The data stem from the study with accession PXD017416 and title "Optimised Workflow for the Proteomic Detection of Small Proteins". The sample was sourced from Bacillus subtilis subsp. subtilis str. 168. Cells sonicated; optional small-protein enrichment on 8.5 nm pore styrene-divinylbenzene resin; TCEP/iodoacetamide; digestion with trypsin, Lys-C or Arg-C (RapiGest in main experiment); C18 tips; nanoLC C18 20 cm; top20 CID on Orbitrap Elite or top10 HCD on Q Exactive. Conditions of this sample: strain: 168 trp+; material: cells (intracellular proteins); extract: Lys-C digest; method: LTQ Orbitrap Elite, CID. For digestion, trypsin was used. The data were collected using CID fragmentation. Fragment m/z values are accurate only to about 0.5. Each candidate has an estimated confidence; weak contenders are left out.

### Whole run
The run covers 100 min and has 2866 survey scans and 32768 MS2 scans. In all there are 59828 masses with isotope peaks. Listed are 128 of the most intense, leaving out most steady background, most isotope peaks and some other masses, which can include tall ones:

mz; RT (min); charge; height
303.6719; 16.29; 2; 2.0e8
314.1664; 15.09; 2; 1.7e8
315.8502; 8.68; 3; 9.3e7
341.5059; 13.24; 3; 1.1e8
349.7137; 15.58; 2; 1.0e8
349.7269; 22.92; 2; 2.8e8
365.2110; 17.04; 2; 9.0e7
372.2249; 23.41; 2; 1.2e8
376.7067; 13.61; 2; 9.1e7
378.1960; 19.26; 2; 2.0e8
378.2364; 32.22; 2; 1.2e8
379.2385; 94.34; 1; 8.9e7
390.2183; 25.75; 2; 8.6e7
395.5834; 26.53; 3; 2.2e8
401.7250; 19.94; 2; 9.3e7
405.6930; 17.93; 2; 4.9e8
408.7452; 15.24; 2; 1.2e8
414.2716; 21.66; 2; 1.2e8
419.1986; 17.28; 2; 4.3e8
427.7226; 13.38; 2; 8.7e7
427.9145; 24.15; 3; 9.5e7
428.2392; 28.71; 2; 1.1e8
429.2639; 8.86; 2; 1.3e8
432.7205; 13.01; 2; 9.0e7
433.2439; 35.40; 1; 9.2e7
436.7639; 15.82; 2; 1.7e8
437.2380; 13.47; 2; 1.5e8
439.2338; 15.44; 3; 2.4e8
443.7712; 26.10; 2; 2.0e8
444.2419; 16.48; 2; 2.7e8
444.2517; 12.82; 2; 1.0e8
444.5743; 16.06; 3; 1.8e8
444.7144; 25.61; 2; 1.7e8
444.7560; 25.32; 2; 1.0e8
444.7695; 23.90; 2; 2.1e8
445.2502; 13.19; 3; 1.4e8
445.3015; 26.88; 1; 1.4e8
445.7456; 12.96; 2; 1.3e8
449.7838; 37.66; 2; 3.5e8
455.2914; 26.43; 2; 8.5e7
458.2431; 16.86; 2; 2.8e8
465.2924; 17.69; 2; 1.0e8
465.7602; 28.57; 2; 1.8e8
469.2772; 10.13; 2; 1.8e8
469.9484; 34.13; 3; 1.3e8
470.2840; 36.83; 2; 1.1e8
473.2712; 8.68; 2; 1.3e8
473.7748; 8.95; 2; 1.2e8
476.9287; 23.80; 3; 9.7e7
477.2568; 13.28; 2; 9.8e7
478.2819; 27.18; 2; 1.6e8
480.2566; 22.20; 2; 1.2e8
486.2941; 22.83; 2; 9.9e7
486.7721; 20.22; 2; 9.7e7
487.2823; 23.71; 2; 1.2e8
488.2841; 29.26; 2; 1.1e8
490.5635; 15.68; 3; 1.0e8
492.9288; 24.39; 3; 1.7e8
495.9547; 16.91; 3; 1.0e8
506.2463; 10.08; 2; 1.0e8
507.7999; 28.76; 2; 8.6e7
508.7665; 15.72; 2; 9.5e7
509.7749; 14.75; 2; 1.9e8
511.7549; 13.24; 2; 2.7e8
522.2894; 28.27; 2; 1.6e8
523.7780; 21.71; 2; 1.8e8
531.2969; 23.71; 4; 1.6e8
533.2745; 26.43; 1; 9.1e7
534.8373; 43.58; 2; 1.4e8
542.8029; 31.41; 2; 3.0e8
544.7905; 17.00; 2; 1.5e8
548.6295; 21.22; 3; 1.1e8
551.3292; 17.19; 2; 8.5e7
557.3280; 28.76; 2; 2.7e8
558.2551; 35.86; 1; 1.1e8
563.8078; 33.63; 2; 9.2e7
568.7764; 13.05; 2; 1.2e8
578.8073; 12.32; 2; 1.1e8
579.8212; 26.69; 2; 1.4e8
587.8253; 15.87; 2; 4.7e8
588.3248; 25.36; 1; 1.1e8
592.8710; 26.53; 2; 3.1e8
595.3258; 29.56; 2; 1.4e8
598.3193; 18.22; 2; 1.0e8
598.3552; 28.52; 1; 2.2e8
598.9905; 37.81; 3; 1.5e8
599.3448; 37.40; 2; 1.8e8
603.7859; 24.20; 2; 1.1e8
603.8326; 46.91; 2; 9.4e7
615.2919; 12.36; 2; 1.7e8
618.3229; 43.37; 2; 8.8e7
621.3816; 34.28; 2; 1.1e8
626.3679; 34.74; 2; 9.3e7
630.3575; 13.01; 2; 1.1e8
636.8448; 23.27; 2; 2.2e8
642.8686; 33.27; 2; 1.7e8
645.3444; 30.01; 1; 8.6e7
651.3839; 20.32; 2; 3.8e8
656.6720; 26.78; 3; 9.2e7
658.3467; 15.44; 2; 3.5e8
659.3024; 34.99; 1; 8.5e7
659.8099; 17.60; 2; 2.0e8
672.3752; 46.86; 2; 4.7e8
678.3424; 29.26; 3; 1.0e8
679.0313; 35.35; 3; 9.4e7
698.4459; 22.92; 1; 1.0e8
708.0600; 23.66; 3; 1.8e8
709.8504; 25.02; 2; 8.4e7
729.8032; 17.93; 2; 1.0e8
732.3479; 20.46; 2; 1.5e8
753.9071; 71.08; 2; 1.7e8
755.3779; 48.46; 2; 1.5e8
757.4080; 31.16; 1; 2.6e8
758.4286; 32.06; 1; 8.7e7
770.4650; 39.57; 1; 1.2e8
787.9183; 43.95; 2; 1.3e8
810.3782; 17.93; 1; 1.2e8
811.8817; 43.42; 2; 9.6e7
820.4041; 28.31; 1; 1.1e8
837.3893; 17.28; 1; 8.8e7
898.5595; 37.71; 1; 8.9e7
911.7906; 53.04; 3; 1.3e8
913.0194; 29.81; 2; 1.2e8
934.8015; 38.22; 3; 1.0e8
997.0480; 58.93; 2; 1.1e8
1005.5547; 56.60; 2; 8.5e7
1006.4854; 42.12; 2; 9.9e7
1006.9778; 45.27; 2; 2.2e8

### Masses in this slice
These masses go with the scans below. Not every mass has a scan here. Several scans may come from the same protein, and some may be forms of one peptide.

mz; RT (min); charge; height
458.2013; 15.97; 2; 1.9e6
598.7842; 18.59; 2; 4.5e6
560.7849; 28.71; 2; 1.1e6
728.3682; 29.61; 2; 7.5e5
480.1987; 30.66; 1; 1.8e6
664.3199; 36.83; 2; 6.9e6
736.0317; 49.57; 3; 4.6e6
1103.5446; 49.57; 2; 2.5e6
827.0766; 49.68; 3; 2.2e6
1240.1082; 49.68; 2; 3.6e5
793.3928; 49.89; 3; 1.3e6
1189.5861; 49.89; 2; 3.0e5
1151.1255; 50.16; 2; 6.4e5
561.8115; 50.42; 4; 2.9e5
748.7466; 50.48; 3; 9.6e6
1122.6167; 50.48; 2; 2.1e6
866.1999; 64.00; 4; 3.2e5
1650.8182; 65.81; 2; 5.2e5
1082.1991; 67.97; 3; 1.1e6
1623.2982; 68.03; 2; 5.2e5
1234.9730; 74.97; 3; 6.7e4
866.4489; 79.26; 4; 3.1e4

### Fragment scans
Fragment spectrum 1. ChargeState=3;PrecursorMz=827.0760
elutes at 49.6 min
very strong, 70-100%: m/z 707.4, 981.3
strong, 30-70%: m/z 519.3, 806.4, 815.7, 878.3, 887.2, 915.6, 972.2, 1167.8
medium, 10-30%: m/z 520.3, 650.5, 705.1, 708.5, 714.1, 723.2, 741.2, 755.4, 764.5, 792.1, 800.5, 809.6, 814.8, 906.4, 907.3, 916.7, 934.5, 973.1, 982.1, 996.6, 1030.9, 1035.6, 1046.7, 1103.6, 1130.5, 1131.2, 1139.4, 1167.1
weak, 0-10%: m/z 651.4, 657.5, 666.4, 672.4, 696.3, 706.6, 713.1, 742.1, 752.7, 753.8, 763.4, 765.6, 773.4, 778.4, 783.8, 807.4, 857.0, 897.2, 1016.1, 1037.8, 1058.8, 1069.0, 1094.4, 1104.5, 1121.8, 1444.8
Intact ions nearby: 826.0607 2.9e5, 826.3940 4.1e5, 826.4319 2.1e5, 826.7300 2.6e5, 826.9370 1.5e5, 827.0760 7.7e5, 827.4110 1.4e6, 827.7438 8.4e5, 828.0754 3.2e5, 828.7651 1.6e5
Fragment ions:
ion	m/z
y4	519.3
y5 +M	650.5
y6 +G	707.4
y7 +V	806.4
y8 +Q	934.5
y9 +T	1035.6
y14(2+)	809.6
y18(2+)	1046.7
y20(2+) +AN	1139.4
b12(2+)	666.4
b13 +L	1444.8
b13(2+)	723.2
b14(2+) +T	773.4
b16(2+) +QV	887.2
b17(2+) +G	915.6
b18(2+) +M	981.3
b21(2+) +PFQ	1167.1
y14-H2O(2+)	800.5
y18-H2O(2+)	1037.8
b12-H2O(2+)	657.5
b13-H2O(2+)	714.1
b14-H2O(2+)	764.5
b16-H2O(2+)	878.3
b18-H2O(2+)	972.2
y4 13C	520.3
y5 13C	651.4
y6 13C	708.5
y7 13C	807.4
Peptide call: TTANTDEEARELLTQVGMPFQK
Certainty: very high

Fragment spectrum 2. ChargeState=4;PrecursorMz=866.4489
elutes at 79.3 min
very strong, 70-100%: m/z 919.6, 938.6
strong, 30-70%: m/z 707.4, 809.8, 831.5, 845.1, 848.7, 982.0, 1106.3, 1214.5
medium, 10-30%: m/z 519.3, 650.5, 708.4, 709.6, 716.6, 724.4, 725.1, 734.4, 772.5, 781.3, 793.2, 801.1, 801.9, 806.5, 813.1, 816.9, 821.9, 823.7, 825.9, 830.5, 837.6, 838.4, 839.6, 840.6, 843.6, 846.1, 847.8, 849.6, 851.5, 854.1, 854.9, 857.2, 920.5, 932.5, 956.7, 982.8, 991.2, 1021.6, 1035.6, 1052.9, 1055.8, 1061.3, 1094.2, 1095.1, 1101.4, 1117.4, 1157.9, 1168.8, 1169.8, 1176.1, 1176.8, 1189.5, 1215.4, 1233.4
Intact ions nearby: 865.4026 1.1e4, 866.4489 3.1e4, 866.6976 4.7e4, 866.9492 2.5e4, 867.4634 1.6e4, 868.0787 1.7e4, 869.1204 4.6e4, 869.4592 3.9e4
Fragment ions:
ion	m/z
y4	519.3
y5 +M	650.5
y6 +G	707.4
y7 +V	806.5
y9 +TQ	1035.6
y16(2+)	938.6
y21(2+)	1189.5
b22(2+)	1214.5
b25(3+) +TQV	919.6
b30(3+)	1106.3
b7 or b21(3+)	772.5
y6 13C	708.4
Peptide call: VR[Deamidated]GMDIVIVTTANTDEEARELLTQVGMPFQK
Certainty: very low
Competing matches: VRGMDIVIVTTANTDEEARELLTQVGMPFQK picked at isotope +1 - very low; VRGMDIVIVTTANTDEEAR[Deamidated]ELLTQVGMPFQK - very low

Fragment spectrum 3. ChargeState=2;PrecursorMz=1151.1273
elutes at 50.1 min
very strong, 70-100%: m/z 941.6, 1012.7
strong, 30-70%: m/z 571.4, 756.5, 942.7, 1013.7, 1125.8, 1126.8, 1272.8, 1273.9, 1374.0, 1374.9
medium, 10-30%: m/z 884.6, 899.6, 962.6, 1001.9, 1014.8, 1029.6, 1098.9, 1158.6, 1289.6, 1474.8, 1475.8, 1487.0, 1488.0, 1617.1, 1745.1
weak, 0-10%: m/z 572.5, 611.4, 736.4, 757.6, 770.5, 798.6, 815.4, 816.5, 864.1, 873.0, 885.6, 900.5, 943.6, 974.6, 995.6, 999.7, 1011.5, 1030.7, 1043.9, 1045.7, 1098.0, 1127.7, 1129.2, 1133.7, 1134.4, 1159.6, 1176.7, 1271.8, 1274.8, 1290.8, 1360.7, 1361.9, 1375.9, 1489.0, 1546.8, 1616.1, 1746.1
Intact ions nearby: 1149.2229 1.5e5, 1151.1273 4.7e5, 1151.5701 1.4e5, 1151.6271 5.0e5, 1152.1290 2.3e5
Fragment ions:
ion	m/z
y5	571.4
y6 +K[Carbamidomethyl]	756.5
y7 +Q	884.6
y8 +G	941.6
y9 +A	1012.7
y10 +I	1125.8
y11 +F	1272.8
y12 +T	1374.0
y13 +L	1487.0
y14 +E	1616.1
y15 +E	1745.1
y15(2+)	873.0
y18(2+) +SAV	1001.9
b8	815.4
b10 +LT	1029.6
b11 +F	1176.7
b12 +I	1289.6
b13 +A	1360.7
y9-NH3	995.6
y15-H2O(2+)	864.1
b11-H2O	1158.6
b12-H2O	1271.8
y5 13C	572.5
y6 13C	757.6
y7 13C	885.6
y8 13C	942.7
y9 13C	1013.7
b10 13C	1030.7
y10 13C	1126.8
b11-H2O 13C	1159.6
y11 13C	1273.9
b12 13C	1290.8
y12 13C	1374.9
y13 13C	1488.0
y15 13C	1746.1
Peptide call: AIDSAVEELTFIAGQK[Carbamidomethyl]PVVTR
Certainty: moderate

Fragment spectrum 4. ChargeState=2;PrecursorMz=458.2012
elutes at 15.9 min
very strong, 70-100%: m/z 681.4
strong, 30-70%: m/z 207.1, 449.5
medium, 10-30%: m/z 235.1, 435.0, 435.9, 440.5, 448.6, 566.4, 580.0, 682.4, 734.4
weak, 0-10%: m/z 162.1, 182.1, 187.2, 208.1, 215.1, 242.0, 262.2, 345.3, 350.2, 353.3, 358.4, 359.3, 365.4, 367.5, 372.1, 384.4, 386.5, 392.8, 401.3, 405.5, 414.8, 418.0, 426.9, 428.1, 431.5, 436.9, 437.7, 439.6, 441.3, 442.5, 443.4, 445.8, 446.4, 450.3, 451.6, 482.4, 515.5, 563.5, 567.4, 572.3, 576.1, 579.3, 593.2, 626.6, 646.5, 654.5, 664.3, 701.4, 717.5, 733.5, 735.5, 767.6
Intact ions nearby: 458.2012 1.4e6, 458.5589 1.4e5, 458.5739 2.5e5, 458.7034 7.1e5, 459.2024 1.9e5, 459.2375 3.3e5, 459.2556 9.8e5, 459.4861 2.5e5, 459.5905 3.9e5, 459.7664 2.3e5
Fragment ions:
ion	m/z
y1 +Y	182.1
y3 +GN	353.3
y5 +GR	566.4
y6 +D	681.4
b2 +SF	235.1
b3 +D	350.2
b7	734.4
y6-NH3	664.3
a2	207.1
precursor-H2O(2+)	449.5
y5 13C	567.4
y6 13C	682.4
b7 13C	735.5
Peptide call: SFDGRGNY
Certainty: high

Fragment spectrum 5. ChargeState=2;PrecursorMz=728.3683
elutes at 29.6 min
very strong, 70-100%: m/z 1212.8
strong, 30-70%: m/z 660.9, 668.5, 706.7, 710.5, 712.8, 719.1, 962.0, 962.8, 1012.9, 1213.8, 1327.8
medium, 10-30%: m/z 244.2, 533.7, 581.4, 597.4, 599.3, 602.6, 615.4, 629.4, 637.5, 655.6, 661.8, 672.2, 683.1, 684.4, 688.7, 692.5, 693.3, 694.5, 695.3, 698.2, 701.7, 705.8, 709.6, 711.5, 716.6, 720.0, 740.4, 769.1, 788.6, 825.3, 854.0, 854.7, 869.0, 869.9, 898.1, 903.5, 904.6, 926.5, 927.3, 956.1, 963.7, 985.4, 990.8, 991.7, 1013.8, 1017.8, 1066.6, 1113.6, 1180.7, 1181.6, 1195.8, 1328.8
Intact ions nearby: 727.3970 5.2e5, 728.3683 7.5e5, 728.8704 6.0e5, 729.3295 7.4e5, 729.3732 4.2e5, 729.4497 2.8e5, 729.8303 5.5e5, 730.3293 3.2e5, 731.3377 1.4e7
Fragment ions:
ion	m/z
y2 +PK	244.2
y5 +MQV	602.6
y7 +SV	788.6
y8 +D	903.5
y9 +Y	1066.6
y10 +N	1180.7
y11 +F	1327.8
b5	668.5
b9	1113.6
b10 +V	1212.8
b10-NH3	1195.8
b11(2+) or y11-H2O(2+)	655.6
precursor-H2O(2+)	719.1
y8 13C	904.6
y10 13C	1181.6
b10 13C	1213.8
y11 13C	1328.8
Peptide call: KFNYDSVMQVPK
Certainty: very high

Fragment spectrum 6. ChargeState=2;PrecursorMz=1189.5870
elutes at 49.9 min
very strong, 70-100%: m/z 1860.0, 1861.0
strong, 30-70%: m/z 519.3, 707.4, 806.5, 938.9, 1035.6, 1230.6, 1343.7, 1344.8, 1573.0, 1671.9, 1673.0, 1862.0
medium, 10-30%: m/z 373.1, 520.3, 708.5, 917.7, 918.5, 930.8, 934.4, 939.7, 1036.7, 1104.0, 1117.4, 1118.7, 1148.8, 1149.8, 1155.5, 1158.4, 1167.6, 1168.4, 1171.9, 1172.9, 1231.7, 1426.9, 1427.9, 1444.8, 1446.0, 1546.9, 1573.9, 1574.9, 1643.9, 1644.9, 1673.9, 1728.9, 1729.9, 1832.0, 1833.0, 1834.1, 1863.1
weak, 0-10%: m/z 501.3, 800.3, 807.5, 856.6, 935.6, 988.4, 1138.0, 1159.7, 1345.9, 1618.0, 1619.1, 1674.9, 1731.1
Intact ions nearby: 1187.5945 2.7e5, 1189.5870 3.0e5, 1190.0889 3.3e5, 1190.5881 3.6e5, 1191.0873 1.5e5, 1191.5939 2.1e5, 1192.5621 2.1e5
Relative to scan 1, this peptide measures about 101.05 Da lighter. Recurring here: that scan's y4, y6, y7, y8 and y9. Shifted by that mass: scan 1's b13 to 1343.7 (b12 here).
Fragment ions:
ion	m/z
y4	519.3
y6 +GM	707.4
y7 +V	806.5
y8 +Q	934.4
y9 +T	1035.6
y13	1546.9
y14 +A	1618.0
y16(2+) +EE	938.9
b9	988.4
b11 +EL	1230.6
b12 +L	1343.7
b13 +T	1444.8
b14 +Q	1573.0
b15 +V	1671.9
b16 +G	1728.9
b17 +M	1860.0
y4-H2O	501.3
y14-H2O(2+)	800.3
a15	1643.9
y4 13C	520.3
y6 13C	708.5
y7 13C	807.5
y9 13C	1036.7
b11 13C	1231.7
b12 13C	1344.8
b13 13C	1446.0
b14 13C	1573.9
y14 13C	1619.1
b15 13C	1673.0
b16 13C	1729.9
b17 13C	1861.0
Peptide call: TANTDEEARELLTQVGMPFQK
Certainty: very high

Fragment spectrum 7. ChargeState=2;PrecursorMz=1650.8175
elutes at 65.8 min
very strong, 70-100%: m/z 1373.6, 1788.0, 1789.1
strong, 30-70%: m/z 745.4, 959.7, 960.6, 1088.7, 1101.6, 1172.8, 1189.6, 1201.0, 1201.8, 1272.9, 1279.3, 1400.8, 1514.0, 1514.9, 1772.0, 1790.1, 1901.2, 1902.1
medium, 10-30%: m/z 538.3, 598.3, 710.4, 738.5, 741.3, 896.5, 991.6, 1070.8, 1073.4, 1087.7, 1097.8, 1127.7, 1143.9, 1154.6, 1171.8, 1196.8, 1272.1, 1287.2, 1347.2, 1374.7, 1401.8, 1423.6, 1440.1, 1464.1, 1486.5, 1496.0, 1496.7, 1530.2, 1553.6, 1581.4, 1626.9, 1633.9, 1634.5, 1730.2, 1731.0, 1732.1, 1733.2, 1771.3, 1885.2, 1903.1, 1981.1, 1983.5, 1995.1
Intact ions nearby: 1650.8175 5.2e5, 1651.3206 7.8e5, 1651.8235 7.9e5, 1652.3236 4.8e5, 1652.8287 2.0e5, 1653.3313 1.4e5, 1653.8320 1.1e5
Fragment ions:
ion	m/z
y6	745.4
y8 +TI	959.7
y9 +Q	1087.7
y10 +L	1201.0
y11 +A	1272.1
y13 +EE	1530.2
y16 +GSN	1788.0
y17 +L	1901.2
y26(2+)	1373.6
b13	1189.6
b16 +PNL	1514.0
b19 +GSN	1772.0
y9-NH3	1070.8
b6-H2O	538.3
b8-H2O	710.4
b10-H2O	896.5
b12-NH3	1101.6
b13-H2O	1171.8
b13-NH3	1172.8
b16-NH3	1496.7
b15 or y12	1400.8
b16 13C	1514.9
y16 13C	1789.1
y17 13C	1902.1
Peptide call: GLNTAVGDEGGFAPNLGSNEEALQTIVEAIE[Carbamidomethyl]K
Certainty: very low
Competing matches: GLNTAVGDEGGFAPNLGSNEEALQTIVE[Carbamidomethyl]AIEK - very low

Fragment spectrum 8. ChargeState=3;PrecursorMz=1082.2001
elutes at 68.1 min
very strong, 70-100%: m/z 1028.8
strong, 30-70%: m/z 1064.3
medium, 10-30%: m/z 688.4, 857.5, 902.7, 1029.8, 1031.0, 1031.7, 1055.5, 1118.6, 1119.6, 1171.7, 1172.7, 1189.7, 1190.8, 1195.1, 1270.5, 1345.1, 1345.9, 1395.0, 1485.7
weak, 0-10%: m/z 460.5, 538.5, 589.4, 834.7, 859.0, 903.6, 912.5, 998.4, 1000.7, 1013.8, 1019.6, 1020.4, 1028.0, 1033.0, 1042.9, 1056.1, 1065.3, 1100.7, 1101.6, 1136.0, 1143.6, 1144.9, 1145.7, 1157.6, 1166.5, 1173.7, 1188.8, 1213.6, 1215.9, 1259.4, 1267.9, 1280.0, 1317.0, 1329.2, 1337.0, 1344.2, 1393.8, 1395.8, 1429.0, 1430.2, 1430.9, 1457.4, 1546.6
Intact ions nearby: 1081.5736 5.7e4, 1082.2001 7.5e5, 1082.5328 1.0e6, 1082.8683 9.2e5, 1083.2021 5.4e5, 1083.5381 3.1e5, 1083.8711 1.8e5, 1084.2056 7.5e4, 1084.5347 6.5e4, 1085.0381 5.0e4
Fragment ions:
ion	m/z
y4	460.5
y5 +E	589.4
y6 +V	688.4
y8 +TI	902.7
y19(2+)	1028.8
y20(2+) +A	1064.3
y23(2+) +GGF	1195.1
y24(2+) +E	1259.4
y25(2+) +D	1317.0
y26(2+) +G	1345.1
y27(2+) +V	1395.0
b9	857.5
b12 +GGF	1118.6
b13 +A	1189.7
b29(2+)	1429.0
b30(2+) +I	1485.7
b6-H2O	538.5
b12-H2O	1100.7
b13-H2O	1171.7
b26-H2O(2+)	1270.5
y8 13C	903.6
b12 13C	1119.6
b13-H2O 13C	1172.7
b13 13C	1190.8
Peptide call: GLNTAVGDEGGFAPNLGSN[Deamidated]EEALQTIVEAIEK
Certainty: very low
Competing matches: GLNTAVGDEGGFAPN[Deamidated]LGSNEEALQTIVEAIEK - very low; GLNTAVGDEGGFAPNLGSNEEALQ[Deamidated]TIVEAIEK - very low

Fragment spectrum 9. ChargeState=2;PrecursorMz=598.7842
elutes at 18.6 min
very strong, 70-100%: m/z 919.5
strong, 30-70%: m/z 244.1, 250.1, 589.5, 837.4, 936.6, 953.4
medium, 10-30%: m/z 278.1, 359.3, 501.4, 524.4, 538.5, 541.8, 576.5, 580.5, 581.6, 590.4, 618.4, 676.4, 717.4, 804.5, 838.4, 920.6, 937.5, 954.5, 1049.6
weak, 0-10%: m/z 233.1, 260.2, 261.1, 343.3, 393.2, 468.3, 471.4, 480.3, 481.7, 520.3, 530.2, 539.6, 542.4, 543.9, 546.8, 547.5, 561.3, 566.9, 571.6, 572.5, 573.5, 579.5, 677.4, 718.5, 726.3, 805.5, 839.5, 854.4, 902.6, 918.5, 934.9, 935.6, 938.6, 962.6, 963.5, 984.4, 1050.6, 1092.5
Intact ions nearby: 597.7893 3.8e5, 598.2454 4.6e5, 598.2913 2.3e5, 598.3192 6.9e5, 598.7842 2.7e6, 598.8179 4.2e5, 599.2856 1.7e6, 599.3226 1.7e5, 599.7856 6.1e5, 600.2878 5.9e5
Against scan 5, this peptide measures about 259.17 Da lighter. Recurring here: scan 5's y2. Shifted by that mass: that scan's b9 to 854.4 (b7 here), b10 to 953.4 (b8 here), y5 to 343.3 (y3 here).
Fragment ions:
ion	m/z
y2 +PK	244.1
y3 +V	343.3
y4 +Q	471.4
y5 +M[Oxidation]	618.4
y6 +V	717.4
y6(2+)	359.3
y7 +S	804.5
y8 +D	919.5
y9(2+) +Y	541.8
b2 +NY	278.1
b3 +D	393.2
b4 +S	480.3
b6 +VM[Oxidation]	726.3
b7 +Q	854.4
b8 +V	953.4
b2-H2O	260.2
b2-NH3	261.1
b5-H2O	561.3
a2	250.1
precursor-H2O(2+)	589.5
y6 13C	718.5
y7 13C	805.5
y8 13C	920.6
b8 13C	954.5
Peptide call: NYDSVM[Oxidation]QVPK
Certainty: very high

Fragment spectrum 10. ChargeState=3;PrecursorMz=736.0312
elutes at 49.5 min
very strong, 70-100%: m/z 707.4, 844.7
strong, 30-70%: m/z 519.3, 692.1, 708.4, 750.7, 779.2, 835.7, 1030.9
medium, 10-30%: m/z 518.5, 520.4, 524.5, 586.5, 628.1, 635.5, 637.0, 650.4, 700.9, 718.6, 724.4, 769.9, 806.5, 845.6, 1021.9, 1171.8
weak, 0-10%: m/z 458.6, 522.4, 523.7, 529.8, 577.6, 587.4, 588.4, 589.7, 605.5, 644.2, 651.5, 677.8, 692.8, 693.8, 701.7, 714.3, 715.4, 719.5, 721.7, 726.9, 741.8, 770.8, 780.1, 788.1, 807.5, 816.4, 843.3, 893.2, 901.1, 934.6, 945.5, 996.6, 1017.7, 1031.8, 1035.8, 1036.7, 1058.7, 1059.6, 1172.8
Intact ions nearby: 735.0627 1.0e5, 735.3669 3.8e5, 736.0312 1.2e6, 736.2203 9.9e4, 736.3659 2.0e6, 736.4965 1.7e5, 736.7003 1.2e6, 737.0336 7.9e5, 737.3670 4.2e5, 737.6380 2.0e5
Against scan 6, this peptide measures about 172.09 Da lighter. Recurring here: that scan's y4, y6, y7 and y8. Shifted by that mass: scan 6's b9 to 816.4 (b7 here), b12 to 1171.8 (b10 here).
Fragment ions:
ion	m/z
y4	519.3
y5 +M	650.4
y6 +G	707.4
y7 +V	806.5
y8 +Q	934.6
y9(2+) +T	518.5
b7	816.4
b8 +E	945.5
b9(2+) +L	529.8
b10 +L	1171.8
b10(2+)	586.5
b11(2+) +T	637.0
b12(2+) +Q	700.9
b13(2+) +V	750.7
b14(2+) +G	779.2
b15(2+) +M	844.7
b16(2+) +P	893.2
b18(2+) +FQ	1030.9
b11-H2O(2+)	628.1
b14-H2O(2+)	769.9
b15-H2O(2+)	835.7
b12-H2O(2+) or y18-H2O(3+)	692.1
y4 13C	520.4
y5 13C	651.5
y6 13C	708.4
y7 13C	807.5
b10 13C	1172.8
Peptide call: NTDEEARELLTQVGMPFQK
Certainty: very high

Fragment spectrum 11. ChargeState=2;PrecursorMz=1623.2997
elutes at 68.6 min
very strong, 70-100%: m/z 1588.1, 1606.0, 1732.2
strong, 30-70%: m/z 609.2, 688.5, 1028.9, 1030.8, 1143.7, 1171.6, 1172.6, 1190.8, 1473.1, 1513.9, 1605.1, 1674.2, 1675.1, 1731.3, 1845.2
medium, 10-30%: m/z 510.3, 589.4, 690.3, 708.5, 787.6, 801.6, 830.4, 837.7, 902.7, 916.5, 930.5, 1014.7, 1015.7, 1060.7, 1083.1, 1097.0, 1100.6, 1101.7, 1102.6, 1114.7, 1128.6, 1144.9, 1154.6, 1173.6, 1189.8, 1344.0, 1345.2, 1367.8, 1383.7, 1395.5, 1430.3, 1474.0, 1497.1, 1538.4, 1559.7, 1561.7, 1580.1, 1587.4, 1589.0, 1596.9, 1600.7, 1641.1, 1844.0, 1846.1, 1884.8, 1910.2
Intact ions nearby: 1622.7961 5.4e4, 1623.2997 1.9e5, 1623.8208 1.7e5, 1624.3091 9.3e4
Fragment ions:
ion	m/z
y5	589.4
y6 +V	688.5
y7 +I	801.6
y8 +T	902.7
y9 +Q	1030.8
y10 +L	1143.7
y12 +EA	1344.0
y13 +E	1473.1
y14 +N[Deamidated]	1588.1
y15 +S	1675.1
y16 +G	1732.2
y17 +L	1845.2
y19(2+) +PN	1028.9
b13	1189.8
b16 +PNL	1513.9
b12-H2O	1100.6
y10 13C	1144.9
y13 13C	1474.0
y14 13C	1589.0
y17 13C	1846.1
Peptide call: GLNTAVGDEGGFAPNLGSN[Deamidated]EEALQTIVEAIEK picked at isotope +1
Certainty: moderate

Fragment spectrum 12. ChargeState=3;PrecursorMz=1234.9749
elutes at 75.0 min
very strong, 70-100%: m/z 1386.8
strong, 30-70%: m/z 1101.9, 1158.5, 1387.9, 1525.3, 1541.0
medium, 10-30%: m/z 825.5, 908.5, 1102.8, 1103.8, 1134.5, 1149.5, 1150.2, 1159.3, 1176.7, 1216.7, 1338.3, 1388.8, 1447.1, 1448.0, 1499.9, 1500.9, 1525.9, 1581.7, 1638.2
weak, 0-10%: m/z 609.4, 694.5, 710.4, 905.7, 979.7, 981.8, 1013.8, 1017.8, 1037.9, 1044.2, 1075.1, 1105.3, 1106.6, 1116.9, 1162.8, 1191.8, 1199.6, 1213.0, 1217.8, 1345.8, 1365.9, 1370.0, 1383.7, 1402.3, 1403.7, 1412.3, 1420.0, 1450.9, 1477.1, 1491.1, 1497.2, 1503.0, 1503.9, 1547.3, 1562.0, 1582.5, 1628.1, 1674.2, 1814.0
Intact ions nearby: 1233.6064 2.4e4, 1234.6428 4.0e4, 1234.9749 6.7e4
Fragment ions:
ion	m/z
y6	609.4
y9 +QYL	1013.8
y10 +Y	1176.7
y12 +PL	1386.8
y13 +I	1499.9
y24(2+)	1338.3
y25(2+) +M	1403.7
y26(2+) +S	1447.1
y27(2+) +V	1497.2
y28(2+) +G	1525.3
y29(2+) +L	1581.7
y30(2+) +I	1638.2
y31(2+) +A	1674.2
b8	710.4
b17	1628.1
b19 +AD	1814.0
b22(2+) +FLQ[Deamidated]	1101.9
b23(2+) +I	1158.5
b28(2+)	1491.1
b29(2+) +L	1547.3
y12 13C	1387.9
Peptide call: LGANAILGVSMAC[Carbamidomethyl]ARAAADFLQ[Deamidated]IPLYQYLGGFNSK picked at isotope +1
Certainty: high

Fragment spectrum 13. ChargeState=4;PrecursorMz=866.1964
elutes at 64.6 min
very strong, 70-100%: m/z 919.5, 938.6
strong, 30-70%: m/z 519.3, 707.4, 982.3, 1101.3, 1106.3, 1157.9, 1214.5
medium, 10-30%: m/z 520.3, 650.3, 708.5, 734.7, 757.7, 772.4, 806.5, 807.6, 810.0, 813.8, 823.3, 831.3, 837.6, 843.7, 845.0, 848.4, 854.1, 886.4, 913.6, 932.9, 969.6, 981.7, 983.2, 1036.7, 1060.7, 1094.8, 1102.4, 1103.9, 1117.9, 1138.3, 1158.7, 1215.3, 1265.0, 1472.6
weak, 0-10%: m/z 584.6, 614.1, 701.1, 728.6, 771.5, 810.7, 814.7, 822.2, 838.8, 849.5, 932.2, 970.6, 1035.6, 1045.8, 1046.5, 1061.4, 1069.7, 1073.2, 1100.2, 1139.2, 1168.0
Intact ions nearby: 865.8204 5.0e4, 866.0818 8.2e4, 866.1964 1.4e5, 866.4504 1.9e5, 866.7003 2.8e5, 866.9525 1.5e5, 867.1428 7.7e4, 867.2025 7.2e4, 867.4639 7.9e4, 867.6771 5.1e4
Relative to scan 1, the neutral mass is about 982.55 Da heavier. The peaks in common include that scan's y4, y5, y6, y7, y9 and y18(2+). Moved by the same mass, divided by the ion's charge: that scan's b12(2+) to 1157.9 (b21(2+) here), b13(2+) to 1214.5 (b22(2+) here), b14(2+) to 1265.0 (b23(2+) here), b18(2+) to 1472.6 (b27(2+) here).
Fragment ions:
ion	m/z
y4	519.3
y5 +M	650.3
y6 +G	707.4
y7 +V	806.5
y9 +TQ	1035.6
y16(2+)	938.6
y18(2+) +TD	1046.5
y19(2+) +N	1103.9
b7	771.5
b19(2+)	1036.7
b20(2+) +E	1101.3
b21(2+) +L	1157.9
b22(2+) +L	1214.5
b23(2+) +T	1265.0
b25(3+) +QV	919.5
b27(2+) +GM	1472.6
b27(3+)	982.3
b30(3+) +PFQ	1106.3
y4 13C	520.3
y6 13C	708.5
y7 13C	807.6
Peptide call: VRGMDIVIVTTANTDEEARELLTQVGMPFQK
Certainty: very high

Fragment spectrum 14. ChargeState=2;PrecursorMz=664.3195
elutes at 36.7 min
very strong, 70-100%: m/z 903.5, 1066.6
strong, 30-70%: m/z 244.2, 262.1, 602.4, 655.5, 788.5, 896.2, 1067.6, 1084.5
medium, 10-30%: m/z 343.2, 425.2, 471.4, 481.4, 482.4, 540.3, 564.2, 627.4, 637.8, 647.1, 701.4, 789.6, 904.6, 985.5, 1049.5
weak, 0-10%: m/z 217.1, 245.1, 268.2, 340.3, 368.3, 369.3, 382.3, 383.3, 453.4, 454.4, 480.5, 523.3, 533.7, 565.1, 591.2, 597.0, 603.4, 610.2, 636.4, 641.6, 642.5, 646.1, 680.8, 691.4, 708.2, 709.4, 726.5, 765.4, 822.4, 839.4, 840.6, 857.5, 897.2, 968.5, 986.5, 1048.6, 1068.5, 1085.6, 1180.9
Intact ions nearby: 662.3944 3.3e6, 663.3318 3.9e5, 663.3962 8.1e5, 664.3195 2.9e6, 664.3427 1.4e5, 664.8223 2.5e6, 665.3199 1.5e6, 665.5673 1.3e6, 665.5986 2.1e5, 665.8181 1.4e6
Compared with scan 5, the neutral mass is about 128.10 Da lighter. Shared peaks include scan 5's y5, y7, y8 and y9. Shifted by that mass: that scan's b5 to 540.3 (b4 here), b9 to 985.5 (b8 here), b10 to 1084.5 (b9 here).
Fragment ions:
ion	m/z
y3 +VPK	343.2
y4 +Q	471.4
y5 +M	602.4
y6 +V	701.4
y7 +S	788.5
y8 +D	903.5
y9 +Y	1066.6
y10(2+) +N	591.2
b2 +FN	262.1
b3 +Y	425.2
b4 +D	540.3
b5 +S	627.4
b6 +V	726.5
b7 +M	857.5
b8 +Q	985.5
b9 +V	1084.5
y4-H2O	453.4
y9-H2O	1048.6
y9-NH3	1049.5
b4-NH3	523.3
b5-NH3	610.2
b6-NH3	709.4
b7-H2O	839.4
b8-NH3	968.5
y2 or b2-H2O	244.2
precursor-H2O(2+)	655.5
y5 13C	603.4
y7 13C	789.6
y8 13C	904.6
b8 13C	986.5
y9 13C	1067.6
b9 13C	1085.6
Peptide call: FNYDSVMQVPK
Certainty: very high

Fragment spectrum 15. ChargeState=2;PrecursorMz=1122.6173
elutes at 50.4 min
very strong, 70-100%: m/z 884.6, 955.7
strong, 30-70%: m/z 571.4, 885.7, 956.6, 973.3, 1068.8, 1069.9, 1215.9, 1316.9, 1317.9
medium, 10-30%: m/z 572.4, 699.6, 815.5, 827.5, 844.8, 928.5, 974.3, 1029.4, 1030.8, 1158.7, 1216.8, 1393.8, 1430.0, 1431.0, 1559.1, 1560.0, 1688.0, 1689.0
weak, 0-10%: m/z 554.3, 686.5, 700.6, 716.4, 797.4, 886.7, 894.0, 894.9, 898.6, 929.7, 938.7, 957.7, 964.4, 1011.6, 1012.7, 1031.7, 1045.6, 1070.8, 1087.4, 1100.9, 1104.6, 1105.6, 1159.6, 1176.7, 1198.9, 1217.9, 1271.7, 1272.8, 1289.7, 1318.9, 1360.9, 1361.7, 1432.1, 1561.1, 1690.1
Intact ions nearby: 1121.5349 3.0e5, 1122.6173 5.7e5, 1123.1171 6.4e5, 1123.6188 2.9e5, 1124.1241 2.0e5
Fragment ions:
ion	m/z
y5	571.4
y6 +K	699.6
y7 +Q	827.5
y8 +G	884.6
y9 +A	955.7
y10 +I	1068.8
y11 +F	1215.9
y12 +T	1316.9
y13 +L	1430.0
y14 +E	1559.1
y15 +E	1688.0
y15(2+)	844.8
y18(2+) +SAV	973.3
y19(2+) +D	1030.8
y20(2+) +I	1087.4
b7	686.5
b8 +E	815.5
b9 +L	928.5
b11 +TF	1176.7
b12 +I	1289.7
b13 +A	1360.9
y5-NH3	554.3
y9-NH3	938.7
y11-NH3	1198.9
b8-H2O	797.4
b10-H2O	1011.6
b11-H2O	1158.7
b12-H2O	1271.7
y5 13C	572.4
y6 13C	700.6
y8 13C	885.7
y9 13C	956.6
b10-H2O 13C	1012.7
y10 13C	1069.9
y11 13C	1216.8
b12-H2O 13C	1272.8
y12 13C	1317.9
b13 13C	1361.7
y13 13C	1431.0
y14 13C	1560.0
y15 13C	1689.0
Peptide call: AIDSAVEELTFIAGQKPVVTR
Certainty: very high

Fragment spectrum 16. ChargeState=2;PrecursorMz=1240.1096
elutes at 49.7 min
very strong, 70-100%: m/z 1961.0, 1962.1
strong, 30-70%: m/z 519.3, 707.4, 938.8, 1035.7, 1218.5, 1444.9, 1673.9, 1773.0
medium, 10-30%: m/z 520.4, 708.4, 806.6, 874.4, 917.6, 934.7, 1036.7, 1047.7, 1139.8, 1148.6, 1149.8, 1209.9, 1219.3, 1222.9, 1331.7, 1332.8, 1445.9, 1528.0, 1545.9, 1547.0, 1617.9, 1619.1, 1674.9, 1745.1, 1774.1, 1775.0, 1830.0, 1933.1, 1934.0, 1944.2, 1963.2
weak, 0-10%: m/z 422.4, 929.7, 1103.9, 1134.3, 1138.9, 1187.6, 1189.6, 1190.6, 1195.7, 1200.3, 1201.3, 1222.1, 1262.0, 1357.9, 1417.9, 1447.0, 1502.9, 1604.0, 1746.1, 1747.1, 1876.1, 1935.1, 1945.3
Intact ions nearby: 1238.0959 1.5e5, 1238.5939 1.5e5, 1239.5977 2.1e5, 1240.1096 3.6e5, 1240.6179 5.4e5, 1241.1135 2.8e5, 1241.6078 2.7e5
Same neutral mass as scan 1, at another charge and at about the same time. Recurring here: that scan's b13, y4, y6, y7, y8 and y9.
Fragment ions:
ion	m/z
y3 +FQK	422.4
y4 +P	519.3
y6 +GM	707.4
y7 +V	806.6
y8 +Q	934.7
y9 +T	1035.7
y10 +L	1148.6
y11 +L	1262.0
y14 +ARE	1617.9
y15(2+) +E	874.4
y16 +E	1876.1
y16(2+)	938.8
y19(2+) +NTD	1103.9
y21(2+) +TA	1189.6
b11	1218.5
b12 +L	1331.7
b13 +L	1444.9
b14 +T	1545.9
b15 +Q	1673.9
b16 +V	1773.0
b17 +G	1830.0
b18 +M	1961.0
y8-NH3	917.6
y16-H2O(2+)	929.7
b18-NH3	1944.2
a11	1190.6
a18	1933.1
y4 13C	520.4
y6 13C	708.4
y9 13C	1036.7
b12 13C	1332.8
b13 13C	1445.9
y14 13C	1619.1
b15 13C	1674.9
b16 13C	1774.1
b18-NH3 13C	1945.3
b18 13C	1962.1
Peptide call: TTANTDEEARELLTQVGMPFQK
Certainty: very high

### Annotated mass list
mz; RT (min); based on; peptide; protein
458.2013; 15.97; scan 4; SFDGRGNY; rplE
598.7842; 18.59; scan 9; NYDSVM[Oxidation]QVPK; rplE
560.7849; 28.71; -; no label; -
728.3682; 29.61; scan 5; KFNYDSVMQVPK; rplE
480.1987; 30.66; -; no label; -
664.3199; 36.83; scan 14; FNYDSVMQVPK; rplE
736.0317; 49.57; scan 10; NTDEEARELLTQVGMPFQK; rplE
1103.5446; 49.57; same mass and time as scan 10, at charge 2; NTDEEARELLTQVGMPFQK; rplE
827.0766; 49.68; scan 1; TTANTDEEARELLTQVGMPFQK; rplE
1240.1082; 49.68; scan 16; TTANTDEEARELLTQVGMPFQK; rplE
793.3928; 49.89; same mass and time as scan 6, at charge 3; TANTDEEARELLTQVGMPFQK; rplE
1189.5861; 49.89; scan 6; TANTDEEARELLTQVGMPFQK; rplE
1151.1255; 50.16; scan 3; AIDSAVEELTFIAGQK[Carbamidomethyl]PVVTR (uncertain); rplE, if the peptide is right
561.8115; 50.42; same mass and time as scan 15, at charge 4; AIDSAVEELTFIAGQKPVVTR; rplE
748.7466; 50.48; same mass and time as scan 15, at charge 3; AIDSAVEELTFIAGQKPVVTR; rplE
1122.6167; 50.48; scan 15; AIDSAVEELTFIAGQKPVVTR; rplE
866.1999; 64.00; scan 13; VRGMDIVIVTTANTDEEARELLTQVGMPFQK; rplE
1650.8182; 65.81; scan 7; GLNTAVGDEGGFAPNLGSNEEALQTIVEAIE[Carbamidomethyl]K (only a guess); eno, if the peptide is right
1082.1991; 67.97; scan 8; GLNTAVGDEGGFAPNLGSN[Deamidated]EEALQTIVEAIEK (site uncertain); eno
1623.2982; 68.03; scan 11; GLNTAVGDEGGFAPNLGSN[Deamidated]EEALQTIVEAIEK picked at isotope +1 (uncertain); eno, if the peptide is right
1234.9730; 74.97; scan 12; LGANAILGVSMAC[Carbamidomethyl]ARAAADFLQ[Deamidated]IPLYQYLGGFNSK picked at isotope +1; eno
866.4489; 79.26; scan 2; VR[Deamidated]GMDIVIVTTANTDEEARELLTQVGMPFQK (only a guess); rplE, if the peptide is right

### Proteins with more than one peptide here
- Scans 1, 4, 5, 6, 9, 10, 13, 14, 15 and 16: 9 peptides of Large ribosomal subunit protein uL5 (rplE, P12877). These scans cover residues 19-30, 49-69, 121-128 and 149-179 of its 179 residues. Scans 2 and 3 may belong here too.
- Scans 8 and 12: 2 peptides of Enolase (eno, P37869). These scans cover residues 106-140 and 197-228 of its 430 residues. Scans 7 and 11 may belong here too.